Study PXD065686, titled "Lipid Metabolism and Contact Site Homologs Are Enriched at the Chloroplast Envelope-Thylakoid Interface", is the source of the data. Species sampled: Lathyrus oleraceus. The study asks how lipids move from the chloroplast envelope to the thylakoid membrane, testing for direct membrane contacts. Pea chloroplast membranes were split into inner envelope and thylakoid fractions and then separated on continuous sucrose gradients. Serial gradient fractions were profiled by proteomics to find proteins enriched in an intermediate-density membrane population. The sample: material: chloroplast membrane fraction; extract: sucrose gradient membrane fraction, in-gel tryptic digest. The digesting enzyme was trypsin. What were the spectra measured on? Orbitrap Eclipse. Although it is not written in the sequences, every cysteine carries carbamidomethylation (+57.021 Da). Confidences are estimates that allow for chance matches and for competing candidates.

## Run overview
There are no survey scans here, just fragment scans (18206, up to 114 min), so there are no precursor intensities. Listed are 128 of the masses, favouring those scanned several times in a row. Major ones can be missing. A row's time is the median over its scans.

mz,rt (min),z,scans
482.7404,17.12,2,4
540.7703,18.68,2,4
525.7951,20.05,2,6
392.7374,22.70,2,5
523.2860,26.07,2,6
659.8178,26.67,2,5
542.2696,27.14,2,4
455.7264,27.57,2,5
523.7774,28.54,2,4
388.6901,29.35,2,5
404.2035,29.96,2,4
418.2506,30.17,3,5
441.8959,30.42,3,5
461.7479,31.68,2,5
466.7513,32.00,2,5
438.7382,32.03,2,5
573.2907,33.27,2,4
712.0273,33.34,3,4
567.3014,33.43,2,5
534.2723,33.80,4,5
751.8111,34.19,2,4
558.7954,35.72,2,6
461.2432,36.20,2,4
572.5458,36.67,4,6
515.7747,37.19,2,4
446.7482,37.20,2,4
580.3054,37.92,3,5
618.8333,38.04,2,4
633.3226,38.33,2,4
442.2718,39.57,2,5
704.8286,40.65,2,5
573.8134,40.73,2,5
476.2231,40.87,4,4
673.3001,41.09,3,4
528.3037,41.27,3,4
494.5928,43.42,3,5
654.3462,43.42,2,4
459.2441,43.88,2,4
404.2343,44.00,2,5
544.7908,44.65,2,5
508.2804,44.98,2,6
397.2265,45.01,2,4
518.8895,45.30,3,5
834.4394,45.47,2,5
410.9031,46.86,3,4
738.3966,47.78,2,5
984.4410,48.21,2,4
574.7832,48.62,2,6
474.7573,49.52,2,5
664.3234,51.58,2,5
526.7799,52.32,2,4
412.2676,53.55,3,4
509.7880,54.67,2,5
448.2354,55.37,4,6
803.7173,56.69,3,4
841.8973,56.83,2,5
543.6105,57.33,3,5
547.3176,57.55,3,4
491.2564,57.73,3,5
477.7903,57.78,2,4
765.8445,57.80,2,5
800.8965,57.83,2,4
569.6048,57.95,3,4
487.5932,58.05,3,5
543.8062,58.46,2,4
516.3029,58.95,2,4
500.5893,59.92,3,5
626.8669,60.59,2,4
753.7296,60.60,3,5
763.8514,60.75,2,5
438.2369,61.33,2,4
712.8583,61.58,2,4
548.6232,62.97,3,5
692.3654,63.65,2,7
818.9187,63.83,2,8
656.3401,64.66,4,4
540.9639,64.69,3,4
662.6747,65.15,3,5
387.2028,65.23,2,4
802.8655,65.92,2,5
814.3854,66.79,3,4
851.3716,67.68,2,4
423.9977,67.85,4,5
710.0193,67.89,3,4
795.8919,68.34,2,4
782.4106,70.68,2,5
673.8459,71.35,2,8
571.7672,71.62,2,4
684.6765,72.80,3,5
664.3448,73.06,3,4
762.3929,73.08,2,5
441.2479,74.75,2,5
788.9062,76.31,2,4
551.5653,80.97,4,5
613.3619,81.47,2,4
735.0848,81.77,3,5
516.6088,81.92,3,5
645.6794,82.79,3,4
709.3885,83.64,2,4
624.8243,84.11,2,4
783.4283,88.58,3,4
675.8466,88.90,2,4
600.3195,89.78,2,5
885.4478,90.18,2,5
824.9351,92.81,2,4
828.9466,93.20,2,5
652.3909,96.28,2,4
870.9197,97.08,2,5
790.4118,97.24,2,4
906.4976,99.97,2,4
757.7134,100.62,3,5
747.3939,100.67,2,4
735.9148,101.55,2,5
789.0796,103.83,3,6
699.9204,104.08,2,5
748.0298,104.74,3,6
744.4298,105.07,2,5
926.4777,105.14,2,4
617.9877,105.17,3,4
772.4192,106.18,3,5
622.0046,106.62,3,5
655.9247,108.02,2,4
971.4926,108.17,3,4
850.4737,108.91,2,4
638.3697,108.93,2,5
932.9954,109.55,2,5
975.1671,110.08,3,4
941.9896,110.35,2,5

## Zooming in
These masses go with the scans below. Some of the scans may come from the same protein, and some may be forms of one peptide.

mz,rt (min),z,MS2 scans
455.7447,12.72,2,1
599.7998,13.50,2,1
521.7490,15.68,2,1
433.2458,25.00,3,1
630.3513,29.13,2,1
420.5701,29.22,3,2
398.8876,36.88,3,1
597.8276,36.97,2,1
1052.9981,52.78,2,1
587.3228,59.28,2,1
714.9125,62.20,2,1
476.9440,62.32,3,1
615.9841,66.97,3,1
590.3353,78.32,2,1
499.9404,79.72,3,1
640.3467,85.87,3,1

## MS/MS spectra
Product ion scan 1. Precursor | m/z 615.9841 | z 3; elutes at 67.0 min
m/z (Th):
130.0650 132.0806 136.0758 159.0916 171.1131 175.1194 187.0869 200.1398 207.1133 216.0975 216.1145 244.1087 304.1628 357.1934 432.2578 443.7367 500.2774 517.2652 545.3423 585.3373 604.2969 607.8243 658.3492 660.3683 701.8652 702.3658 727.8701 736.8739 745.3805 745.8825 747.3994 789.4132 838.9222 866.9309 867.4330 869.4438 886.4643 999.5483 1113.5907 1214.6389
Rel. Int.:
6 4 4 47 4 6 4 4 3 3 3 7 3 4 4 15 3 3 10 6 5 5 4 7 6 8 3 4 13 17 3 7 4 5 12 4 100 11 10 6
Suggested sequence: LGWSSTTNLPEDLKER
Confidence in the match: 99%
Also possible: nothing close
From: Chloroplast stem-loop binding protein of 41 kDa a (KIW84_061687, A0A9D4W580)
Peaks accounted for:
mz,ion
175.1194,y1
304.1628,y2
432.2578,y3
545.3423,y4
660.3683,y5
789.4132,y6
886.4643,y7
443.7367,y7²⁺
999.5483,y8
500.2774,y8²⁺
1113.5907,y9
1214.6389,y10
607.8243,y10²⁺
658.3492,y11²⁺
701.8652,y12²⁺
745.3805,y13²⁺
866.9309,y15²⁺
171.1131,b2
357.1934,b3
869.4438,y7-NH3
736.8739,y13-NH3²⁺
216.0975,internal-TN
216.1145,internal-GW-CO
244.1087,internal-GW
159.0916,Imm-W
702.3658,y12²⁺ iso1
745.8825,y13²⁺ iso1

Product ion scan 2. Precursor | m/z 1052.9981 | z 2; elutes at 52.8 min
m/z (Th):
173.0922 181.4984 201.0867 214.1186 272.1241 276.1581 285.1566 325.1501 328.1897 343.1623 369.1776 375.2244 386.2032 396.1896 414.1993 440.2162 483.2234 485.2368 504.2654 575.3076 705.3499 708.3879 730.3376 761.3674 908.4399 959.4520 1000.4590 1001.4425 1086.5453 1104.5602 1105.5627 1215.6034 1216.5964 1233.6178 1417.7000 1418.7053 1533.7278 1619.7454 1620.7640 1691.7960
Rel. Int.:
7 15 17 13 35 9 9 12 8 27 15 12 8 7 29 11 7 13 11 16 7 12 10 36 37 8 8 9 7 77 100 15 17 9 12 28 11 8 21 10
Suggested sequence: none found
Several fragments fit a peptide of similar m/z: AEAAAASDGQQPVFGEAEVEK (2+), giving b2 201.0867, b3 272.1241, b4 343.1623, y3 375.2244, b5 414.1993, b6 485.2368, y4 504.2654, y5 575.3076, y7 761.3674, y8 908.4399, y10 1104.5602, y13 1417.7000, y15 1619.7454

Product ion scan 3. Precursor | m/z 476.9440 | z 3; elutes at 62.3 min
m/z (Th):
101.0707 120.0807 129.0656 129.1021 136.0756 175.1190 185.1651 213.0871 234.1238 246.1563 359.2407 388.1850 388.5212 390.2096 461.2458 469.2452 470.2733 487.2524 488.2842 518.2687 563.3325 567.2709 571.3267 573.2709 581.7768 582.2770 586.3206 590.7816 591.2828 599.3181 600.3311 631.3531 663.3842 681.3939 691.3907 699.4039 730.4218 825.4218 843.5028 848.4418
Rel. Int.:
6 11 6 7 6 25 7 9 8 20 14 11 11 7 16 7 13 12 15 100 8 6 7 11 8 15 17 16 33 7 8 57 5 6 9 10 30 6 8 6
Suggested sequence: VSTAQVLVIGATNR
Confidence in the match: 99%
Also possible: nothing close
From: Inactive ATP-dependent zinc metalloprotease FTSHI 4 (KIW84_051984, A0A9D4WMH4)
Peaks accounted for:
mz,ion
175.1190,y1
390.2096,y3
461.2458,y4
518.2687,y5
631.3531,y6
730.4218,y7
843.5028,y8
487.2524,b5
586.3206,b6
699.4039,b7
469.2452,b5-H2O
681.3939,b7-H2O
129.0656,internal-GA
388.1850,internal-STAQ
101.0707,Imm-Q

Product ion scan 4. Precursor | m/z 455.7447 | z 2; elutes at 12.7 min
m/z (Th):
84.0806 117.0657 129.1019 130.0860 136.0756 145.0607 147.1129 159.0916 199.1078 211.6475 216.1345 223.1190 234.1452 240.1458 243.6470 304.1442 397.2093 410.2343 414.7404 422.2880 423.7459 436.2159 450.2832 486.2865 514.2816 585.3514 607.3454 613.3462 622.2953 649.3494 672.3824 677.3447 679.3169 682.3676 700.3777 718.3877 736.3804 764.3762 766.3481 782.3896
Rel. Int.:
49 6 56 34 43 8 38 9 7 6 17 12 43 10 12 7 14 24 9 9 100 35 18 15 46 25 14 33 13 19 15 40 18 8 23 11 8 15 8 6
Suggested sequence: M[+15.9949]RPIYSK
Confidence in the match: 99%
Also possible: nothing close
From: Inactive ATP-dependent zinc metalloprotease FTSHI 4 (KIW84_051984, A0A9D4WMH4)
Peaks accounted for:
mz,ion
147.1129,y1
234.1452,y2
397.2093,y3
607.3454,y5
304.1442,b2
514.2816,b4
677.3447,b5
764.3762,b6
129.1019,y1-H2O
130.0860,y1-NH3
216.1345,y2-H2O
240.1458,b2-CH4SO
450.2832,b4-CH4SO
613.3462,b5-CH4SO
700.3777,b6-CH4SO
486.2865,a4
649.3494,a5
736.3804,a6
423.7459,p-CH4SO²⁺
84.0806,Imm-K-NH3
136.0756,Imm-Y

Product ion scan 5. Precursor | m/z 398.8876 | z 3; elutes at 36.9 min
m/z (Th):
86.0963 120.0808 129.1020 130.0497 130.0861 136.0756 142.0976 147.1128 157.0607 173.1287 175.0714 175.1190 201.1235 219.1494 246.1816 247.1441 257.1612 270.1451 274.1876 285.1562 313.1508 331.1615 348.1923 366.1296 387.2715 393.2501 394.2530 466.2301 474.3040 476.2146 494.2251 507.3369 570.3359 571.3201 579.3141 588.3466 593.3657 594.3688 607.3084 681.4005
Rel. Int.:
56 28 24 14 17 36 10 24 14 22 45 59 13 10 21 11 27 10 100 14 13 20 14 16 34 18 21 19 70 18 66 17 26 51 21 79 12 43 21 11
Suggested sequence: KSDYINSIVR
Confidence in the match: 99%
Also possible: nothing close
From: Inactive ATP-dependent zinc metalloprotease FTSHI 4 (KIW84_051984, A0A9D4WMH4)
Peaks accounted for:
mz,ion
175.1190,y1
274.1876,y2
387.2715,y3
474.3040,y4
588.3466,y5
331.1615,b3
494.2251,b4
607.3084,b5
257.1612,y2-NH3
570.3359,y5-H2O
571.3201,y5-NH3
313.1508,b3-H2O
476.2146,b4-H2O
466.2301,a4
579.3141,a5
173.1287,internal-SI-CO
201.1235,internal-SI
366.1296,internal-SDY
86.0963,Imm-L/I
136.0756,Imm-Y

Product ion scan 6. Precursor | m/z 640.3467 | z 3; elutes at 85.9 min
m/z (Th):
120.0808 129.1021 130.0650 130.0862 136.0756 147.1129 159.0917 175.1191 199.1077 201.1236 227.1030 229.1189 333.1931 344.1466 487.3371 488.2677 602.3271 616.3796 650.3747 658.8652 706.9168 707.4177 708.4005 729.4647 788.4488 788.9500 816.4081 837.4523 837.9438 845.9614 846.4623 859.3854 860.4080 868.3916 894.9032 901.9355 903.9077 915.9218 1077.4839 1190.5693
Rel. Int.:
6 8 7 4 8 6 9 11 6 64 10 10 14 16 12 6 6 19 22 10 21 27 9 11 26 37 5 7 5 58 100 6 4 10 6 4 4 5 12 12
Suggested sequence: DLDYIGRDELLEALKR
Confidence in the match: 99%
Also possible: nothing close
From: Inactive ATP-dependent zinc metalloprotease FTSHI 4 (KIW84_051984, A0A9D4WMH4)
Peaks accounted for:
mz,ion
175.1191,y1
487.3371,y4
616.3796,y5
729.4647,y6
650.3747,y11²⁺
706.9168,y12²⁺
788.4488,y13²⁺
845.9614,y14²⁺
229.1189,b2
344.1466,b3
1077.4839,b9
1190.5693,b10
837.4523,y14-NH3²⁺
201.1236,a2
136.0756,Imm-Y
707.4177,y12²⁺ iso1
788.9500,y13²⁺ iso1
846.4623,y14²⁺ iso1

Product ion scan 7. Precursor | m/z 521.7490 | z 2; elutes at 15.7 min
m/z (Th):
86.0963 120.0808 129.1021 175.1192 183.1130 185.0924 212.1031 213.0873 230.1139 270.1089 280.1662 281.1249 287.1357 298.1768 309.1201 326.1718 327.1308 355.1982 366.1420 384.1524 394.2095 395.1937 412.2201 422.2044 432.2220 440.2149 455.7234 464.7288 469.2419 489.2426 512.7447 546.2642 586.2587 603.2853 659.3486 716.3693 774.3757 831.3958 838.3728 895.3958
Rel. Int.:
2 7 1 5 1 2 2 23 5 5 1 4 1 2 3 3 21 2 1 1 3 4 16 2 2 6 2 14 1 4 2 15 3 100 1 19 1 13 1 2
Suggested sequence: GGPDIGGGGAER
Confidence in the match: 99%
Also possible: nothing close
From: Inactive ATP-dependent zinc metalloprotease FTSHI 4 (KIW84_051984, A0A9D4WMH4)
Peaks accounted for:
mz,ion
175.1192,y1
432.2220,y4
489.2426,y5
546.2642,y6
603.2853,y7
716.3693,y8
831.3958,y9
464.7288,y10²⁺
212.1031,b3
327.1308,b4
440.2149,b5
287.1357,y2-NH3
586.2587,y7-NH3
455.7234,y10-H2O²⁺
309.1201,b4-H2O
422.2044,b5-H2O
412.2201,a5
512.7447,p-H2O²⁺
185.0924,internal-PD-CO
213.0873,internal-PD
270.1089,internal-GPD
326.1718,internal-PDI
86.0963,Imm-L/I

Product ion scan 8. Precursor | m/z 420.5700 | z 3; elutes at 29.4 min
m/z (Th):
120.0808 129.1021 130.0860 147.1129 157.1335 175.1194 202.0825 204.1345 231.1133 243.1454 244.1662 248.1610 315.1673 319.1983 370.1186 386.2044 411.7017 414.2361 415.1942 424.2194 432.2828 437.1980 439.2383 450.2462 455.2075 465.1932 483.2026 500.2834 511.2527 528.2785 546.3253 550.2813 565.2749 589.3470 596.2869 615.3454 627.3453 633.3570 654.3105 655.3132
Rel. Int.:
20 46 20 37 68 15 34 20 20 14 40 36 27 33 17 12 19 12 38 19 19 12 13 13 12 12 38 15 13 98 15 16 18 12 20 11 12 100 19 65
Suggested sequence: NKGDLVSNLATK
Confidence in the match: 99%
Also possible: nothing close
From: Inactive ATP-dependent zinc metalloprotease FTSHI 4 (KIW84_051984, A0A9D4WMH4)
Peaks accounted for:
mz,ion
147.1129,y1
248.1610,y2
319.1983,y3
432.2828,y4
546.3253,y5
633.3570,y6
243.1454,b2
415.1942,b4
528.2785,b5
627.3453,b6
129.1021,y1-H2O
130.0860,y1-NH3
615.3454,y6-H2O
511.2527,b5-NH3
500.2834,a5
202.0825,internal-SN
315.1673,internal-SNL
386.2044,internal-SNLA
414.2361,internal-KGDL

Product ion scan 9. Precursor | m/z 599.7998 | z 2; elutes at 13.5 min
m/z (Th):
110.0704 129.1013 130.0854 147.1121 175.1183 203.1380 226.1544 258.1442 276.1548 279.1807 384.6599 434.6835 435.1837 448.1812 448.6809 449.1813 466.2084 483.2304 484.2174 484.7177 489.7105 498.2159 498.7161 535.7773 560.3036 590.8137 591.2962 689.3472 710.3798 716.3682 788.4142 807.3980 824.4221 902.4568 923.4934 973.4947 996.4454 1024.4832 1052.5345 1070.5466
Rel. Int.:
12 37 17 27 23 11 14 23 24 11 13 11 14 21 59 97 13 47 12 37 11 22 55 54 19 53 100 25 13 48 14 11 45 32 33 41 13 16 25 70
Relative to scan 7, the neutral mass is about 156.10 Da heavier. Recurring here: scan 7's y1 and y8. Moved by the same mass: scan 7's b4 to 483.2304 (b5 here).
Suggested sequence: RGGPDIGGGGAER
Confidence in the match: 60%
Also possible: nothing close
From: Inactive ATP-dependent zinc metalloprotease FTSHI 4 (KIW84_051984, A0A9D4WMH4), if the peptide is right
Peaks accounted for:
mz,ion
175.1183,y1
716.3682,y8
483.2304,b5
1024.4832,b12
484.7177,y11-NH3²⁺
466.2084,b5-NH3
591.2962,p-NH3²⁺
Further peaks fit a co-eluting peptide: KPANVEANVEK (2+), giving y1 147.1121, b2 226.1544, y2 276.1548, y5 560.3036, y6 689.3472, b7 710.3798, y7 788.4142, b8 824.4221, y8 902.4568, b9 923.4934, y9 973.4947, b10 1052.5345, y10 1070.5466

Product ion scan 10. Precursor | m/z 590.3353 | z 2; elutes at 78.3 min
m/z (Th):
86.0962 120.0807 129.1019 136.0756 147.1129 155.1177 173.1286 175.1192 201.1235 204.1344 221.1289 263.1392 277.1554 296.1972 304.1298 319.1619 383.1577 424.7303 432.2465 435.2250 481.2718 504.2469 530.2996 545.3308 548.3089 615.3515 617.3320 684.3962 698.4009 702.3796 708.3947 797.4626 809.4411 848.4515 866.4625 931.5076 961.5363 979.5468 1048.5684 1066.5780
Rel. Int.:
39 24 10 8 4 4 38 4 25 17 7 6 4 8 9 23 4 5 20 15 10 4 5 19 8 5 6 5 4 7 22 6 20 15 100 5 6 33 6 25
Suggested sequence: LSIGTYLIDGK
Confidence in the match: 99%
Also possible: nothing close
From: Chlororespiratory reduction 42 (KIW84_053218, A0A9D5AIH4)
Peaks accounted for:
mz,ion
147.1129,y1
204.1344,y2
319.1619,y3
432.2465,y4
545.3308,y5
708.3947,y6
809.4411,y7
866.4625,y8
979.5468,y9
1066.5780,y10
201.1235,b2
129.1019,y1-H2O
848.4515,y8-H2O
424.7303,y8-H2O²⁺
961.5363,y9-H2O
481.2718,y9-H2O²⁺
1048.5684,y10-H2O
296.1972,b3-H2O
617.3320,b6-H2O
173.1286,a2
277.1554,internal-YL
435.2250,internal-IGTY
86.0962,Imm-L/I
136.0756,Imm-Y

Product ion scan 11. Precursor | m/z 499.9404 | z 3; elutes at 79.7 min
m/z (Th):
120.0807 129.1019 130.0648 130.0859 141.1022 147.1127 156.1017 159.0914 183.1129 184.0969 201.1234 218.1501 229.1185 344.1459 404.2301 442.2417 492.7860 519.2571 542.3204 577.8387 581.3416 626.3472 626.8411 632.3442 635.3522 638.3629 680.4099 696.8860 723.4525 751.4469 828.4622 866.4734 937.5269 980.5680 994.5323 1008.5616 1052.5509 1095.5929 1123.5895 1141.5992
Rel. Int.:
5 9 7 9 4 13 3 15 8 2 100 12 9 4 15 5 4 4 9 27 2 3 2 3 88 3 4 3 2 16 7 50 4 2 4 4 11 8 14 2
Suggested sequence: DLDAVRPVIDWAK
Confidence in the match: 99%
Also possible: nothing close
From: Chloroplast stem-loop binding protein of 41 kDa a (KIW84_061687, A0A9D4W580)
Peaks accounted for:
mz,ion
147.1127,y1
218.1501,y2
404.2301,y3
519.2571,y4
632.3442,y5
828.4622,y7
492.7860,y8²⁺
542.3204,y9²⁺
577.8387,y10²⁺
635.3522,y11²⁺
229.1185,b2
344.1459,b3
866.4734,b8
129.1019,y1-H2O
130.0859,y1-NH3
626.3472,y11-H2O²⁺
626.8411,y11-NH3²⁺
201.1234,a2
442.2417,internal-DAVR
159.0914,Imm-W

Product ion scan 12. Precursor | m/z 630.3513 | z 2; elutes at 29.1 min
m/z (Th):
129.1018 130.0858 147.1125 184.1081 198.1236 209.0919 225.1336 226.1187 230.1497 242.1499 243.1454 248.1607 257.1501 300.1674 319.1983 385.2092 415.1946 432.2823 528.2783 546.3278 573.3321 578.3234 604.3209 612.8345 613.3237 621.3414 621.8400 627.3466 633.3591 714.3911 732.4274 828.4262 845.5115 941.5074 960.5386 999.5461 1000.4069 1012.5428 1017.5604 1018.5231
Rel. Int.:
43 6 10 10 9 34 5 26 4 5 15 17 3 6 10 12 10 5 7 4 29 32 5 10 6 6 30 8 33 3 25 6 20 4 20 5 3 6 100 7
The same neutral mass as scan 8, at another charge and at about the same time. Recurring here: that scan's b5, b6, y1, y2, y3, y4, y5 and y6.
Suggested sequence: NKGDLVSNLATK
Confidence in the match: 99%
Also possible: nothing close
From: Inactive ATP-dependent zinc metalloprotease FTSHI 4 (KIW84_051984, A0A9D4WMH4)
Peaks accounted for:
mz,ion
147.1125,y1
248.1607,y2
319.1983,y3
432.2823,y4
546.3278,y5
633.3591,y6
732.4274,y7
845.5115,y8
960.5386,y9
1017.5604,y10
573.3321,y11²⁺
243.1454,b2
300.1674,b3
415.1946,b4
528.2783,b5
627.3466,b6
828.4262,b8
941.5074,b9
1012.5428,b10
129.1018,y1-H2O
130.0858,y1-NH3
230.1497,y2-H2O
999.5461,y10-H2O
225.1336,b2-H2O
226.1187,b2-NH3
621.3414,p-H2O²⁺
621.8400,p-NH3²⁺
385.2092,internal-GDLV

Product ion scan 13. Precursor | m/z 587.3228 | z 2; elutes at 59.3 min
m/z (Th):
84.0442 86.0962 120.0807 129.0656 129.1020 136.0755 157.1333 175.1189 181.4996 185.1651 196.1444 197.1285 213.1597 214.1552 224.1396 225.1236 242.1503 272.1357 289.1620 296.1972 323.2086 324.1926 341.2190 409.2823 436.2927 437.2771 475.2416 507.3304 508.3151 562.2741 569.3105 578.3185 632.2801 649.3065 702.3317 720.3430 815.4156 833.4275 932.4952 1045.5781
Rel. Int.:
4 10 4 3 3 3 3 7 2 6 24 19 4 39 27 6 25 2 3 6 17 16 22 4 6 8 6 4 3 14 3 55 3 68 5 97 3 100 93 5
Suggested sequence: QLVLASSWNR
Confidence in the match: 99%
Also possible: nothing close
From: Inactive ATP-dependent zinc metalloprotease FTSHI 4 (KIW84_051984, A0A9D4WMH4)
Peaks accounted for:
mz,ion
175.1189,y1
289.1620,y2
475.2416,y3
562.2741,y4
649.3065,y5
720.3430,y6
833.4275,y7
932.4952,y8
1045.5781,y9
242.1503,b2
341.2190,b3
272.1357,y2-NH3
632.2801,y5-NH3
702.3317,y6-H2O
815.4156,y7-H2O
224.1396,b2-H2O
225.1236,b2-NH3
323.2086,b3-H2O
324.1926,b3-NH3
436.2927,b4-H2O
437.2771,b4-NH3
507.3304,b5-H2O
508.3151,b5-NH3
214.1552,a2
578.3185,p-H2O²⁺
185.1651,internal-LV-CO
213.1597,internal-LV
84.0442,Imm-Q-NH3
86.0962,Imm-L/I

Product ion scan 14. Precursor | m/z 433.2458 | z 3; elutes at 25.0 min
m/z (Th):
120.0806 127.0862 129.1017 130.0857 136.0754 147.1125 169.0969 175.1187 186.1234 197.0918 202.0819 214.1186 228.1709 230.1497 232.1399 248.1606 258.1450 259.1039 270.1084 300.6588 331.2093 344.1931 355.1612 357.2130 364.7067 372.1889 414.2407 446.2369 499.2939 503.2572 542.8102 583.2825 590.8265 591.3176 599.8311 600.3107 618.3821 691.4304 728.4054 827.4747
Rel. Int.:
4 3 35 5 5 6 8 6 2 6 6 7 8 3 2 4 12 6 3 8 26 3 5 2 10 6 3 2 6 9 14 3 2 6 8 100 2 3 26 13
Suggested sequence: VNSGLVKPGDVGR
Confidence in the match: 99%
Also possible: nothing close
From: Chlororespiratory reduction 42 (KIW84_053218, A0A9D5AIH4)
Peaks accounted for:
mz,ion
175.1187,y1
232.1399,y2
331.2093,y3
446.2369,y4
503.2572,y5
600.3107,y6
300.6588,y6²⁺
728.4054,y7
364.7067,y7²⁺
827.4747,y8
414.2407,y8²⁺
499.2939,y10²⁺
542.8102,y11²⁺
599.8311,y12²⁺
214.1186,b2
583.2825,y6-NH3
590.8265,y12-H2O²⁺
591.3176,y12-NH3²⁺
197.0918,b2-NH3
186.1234,a2
202.0819,internal-NS
228.1709,internal-VK
258.1450,internal-SGL
259.1039,internal-NSG
270.1084,internal-PGD
357.2130,internal-SGLV
372.1889,internal-NSGL

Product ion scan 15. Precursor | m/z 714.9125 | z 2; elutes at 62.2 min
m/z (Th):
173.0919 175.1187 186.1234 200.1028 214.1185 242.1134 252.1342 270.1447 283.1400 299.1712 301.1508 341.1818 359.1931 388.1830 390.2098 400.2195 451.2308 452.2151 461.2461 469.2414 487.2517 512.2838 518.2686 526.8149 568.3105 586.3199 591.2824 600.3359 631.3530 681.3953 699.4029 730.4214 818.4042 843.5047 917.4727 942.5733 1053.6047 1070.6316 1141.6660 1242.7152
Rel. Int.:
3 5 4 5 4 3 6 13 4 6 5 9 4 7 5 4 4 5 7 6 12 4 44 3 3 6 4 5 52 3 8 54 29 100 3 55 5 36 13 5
Same neutral mass as scan 3, in a different charge state and at about the same time. Recurring here: scan 3's b7, y1, y3, y4, y5, y6, y7 and y8.
Suggested sequence: VSTAQVLVIGATNR
Confidence in the match: 99%
Also possible: nothing close
From: Inactive ATP-dependent zinc metalloprotease FTSHI 4 (KIW84_051984, A0A9D4WMH4)
Peaks accounted for:
mz,ion
175.1187,y1
390.2098,y3
461.2461,y4
518.2686,y5
631.3530,y6
730.4214,y7
843.5047,y8
942.5733,y9
1070.6316,y10
1141.6660,y11
1242.7152,y12
359.1931,b4
487.2517,b5
586.3199,b6
699.4029,b7
1053.6047,y10-NH3
526.8149,y10-H2O²⁺
270.1447,b3-H2O
341.1818,b4-H2O
469.2414,b5-H2O
568.3105,b6-H2O
681.3953,b7-H2O
173.0919,internal-TA
200.1028,internal-AQ
283.1400,internal-TAQ-H2O
299.1712,internal-AQV
301.1508,internal-TAQ
388.1830,internal-STAQ
400.2195,internal-TAQV

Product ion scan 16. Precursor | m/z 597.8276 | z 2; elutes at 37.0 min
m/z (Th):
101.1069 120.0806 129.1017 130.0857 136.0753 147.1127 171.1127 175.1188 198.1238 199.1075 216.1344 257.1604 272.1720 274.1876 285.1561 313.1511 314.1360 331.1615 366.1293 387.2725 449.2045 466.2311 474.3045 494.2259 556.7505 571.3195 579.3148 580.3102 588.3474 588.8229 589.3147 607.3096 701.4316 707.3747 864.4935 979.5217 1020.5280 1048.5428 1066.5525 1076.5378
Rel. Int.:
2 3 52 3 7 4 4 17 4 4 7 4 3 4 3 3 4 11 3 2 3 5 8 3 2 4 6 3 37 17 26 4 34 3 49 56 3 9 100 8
The same neutral mass as scan 5, at another charge and at about the same time. Recurring here: scan 5's b3, b4, b5, y1, y2, y3, y4 and y5.
Suggested sequence: KSDYINSIVR
Confidence in the match: 99%
Also possible: nothing close
From: Inactive ATP-dependent zinc metalloprotease FTSHI 4 (KIW84_051984, A0A9D4WMH4)
Peaks accounted for:
mz,ion
175.1188,y1
274.1876,y2
387.2725,y3
474.3045,y4
588.3474,y5
701.4316,y6
864.4935,y7
979.5217,y8
1066.5525,y9
216.1344,b2
331.1615,b3
494.2259,b4
607.3096,b5
1020.5280,b9
257.1604,y2-NH3
571.3195,y5-NH3
1048.5428,y9-H2O
198.1238,b2-H2O
199.1075,b2-NH3
313.1511,b3-H2O
314.1360,b3-NH3
101.1069,a1
466.2311,a4
579.3148,a5
588.8229,p-H2O²⁺
589.3147,p-NH3²⁺
366.1293,internal-SDY
136.0753,Imm-Y

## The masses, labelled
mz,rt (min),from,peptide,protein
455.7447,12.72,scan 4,M[+15.9949]RPIYSK,Inactive ATP-dependent zinc metalloprotease FTSHI 4 (A0A9D4WMH4)
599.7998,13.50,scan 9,RGGPDIGGGGAER (uncertain),"Inactive ATP-dependent zinc metalloprotease FTSHI 4 (A0A9D4WMH4), if the peptide is right"
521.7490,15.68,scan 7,GGPDIGGGGAER,Inactive ATP-dependent zinc metalloprotease FTSHI 4 (A0A9D4WMH4)
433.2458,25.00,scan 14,VNSGLVKPGDVGR,Chlororespiratory reduction 42 (A0A9D5AIH4)
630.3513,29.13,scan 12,NKGDLVSNLATK,Inactive ATP-dependent zinc metalloprotease FTSHI 4 (A0A9D4WMH4)
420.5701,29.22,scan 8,NKGDLVSNLATK,Inactive ATP-dependent zinc metalloprotease FTSHI 4 (A0A9D4WMH4)
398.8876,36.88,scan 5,KSDYINSIVR,Inactive ATP-dependent zinc metalloprotease FTSHI 4 (A0A9D4WMH4)
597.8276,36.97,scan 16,KSDYINSIVR,Inactive ATP-dependent zinc metalloprotease FTSHI 4 (A0A9D4WMH4)
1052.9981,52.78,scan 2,not assigned,-
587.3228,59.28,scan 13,QLVLASSWNR,Inactive ATP-dependent zinc metalloprotease FTSHI 4 (A0A9D4WMH4)
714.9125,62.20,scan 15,VSTAQVLVIGATNR,Inactive ATP-dependent zinc metalloprotease FTSHI 4 (A0A9D4WMH4)
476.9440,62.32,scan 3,VSTAQVLVIGATNR,Inactive ATP-dependent zinc metalloprotease FTSHI 4 (A0A9D4WMH4)
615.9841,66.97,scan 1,LGWSSTTNLPEDLKER,Chloroplast stem-loop binding protein of 41 kDa a (A0A9D4W580)
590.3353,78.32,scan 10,LSIGTYLIDGK,Chlororespiratory reduction 42 (A0A9D5AIH4)
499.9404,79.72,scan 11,DLDAVRPVIDWAK,Chloroplast stem-loop binding protein of 41 kDa a (A0A9D4W580)
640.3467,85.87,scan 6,DLDYIGRDELLEALKR,Inactive ATP-dependent zinc metalloprotease FTSHI 4 (A0A9D4WMH4)

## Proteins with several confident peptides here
- Scans 1 and 11: 2 peptides of Chloroplast stem-loop binding protein of 41 kDa a (KIW84_061687, A0A9D4W580). These scans cover residues 163-175 and 354-369 of its 401 residues.
- Scans 3, 4, 5, 6, 7, 8, 12, 13, 15 and 16: 7 peptides of Inactive ATP-dependent zinc metalloprotease FTSHI 4 (KIW84_051984, A0A9D4WMH4). These scans cover residues 103-112, 251-257, 412-423, 439-452, 533-548, 619-628 and 679-690 of its 842 residues. Scan 9 may belong here too.
- Scans 10 and 14: 2 peptides of Chlororespiratory reduction 42 (KIW84_053218, A0A9D5AIH4). These scans cover residues 80-92 and 106-116 of its 124 residues.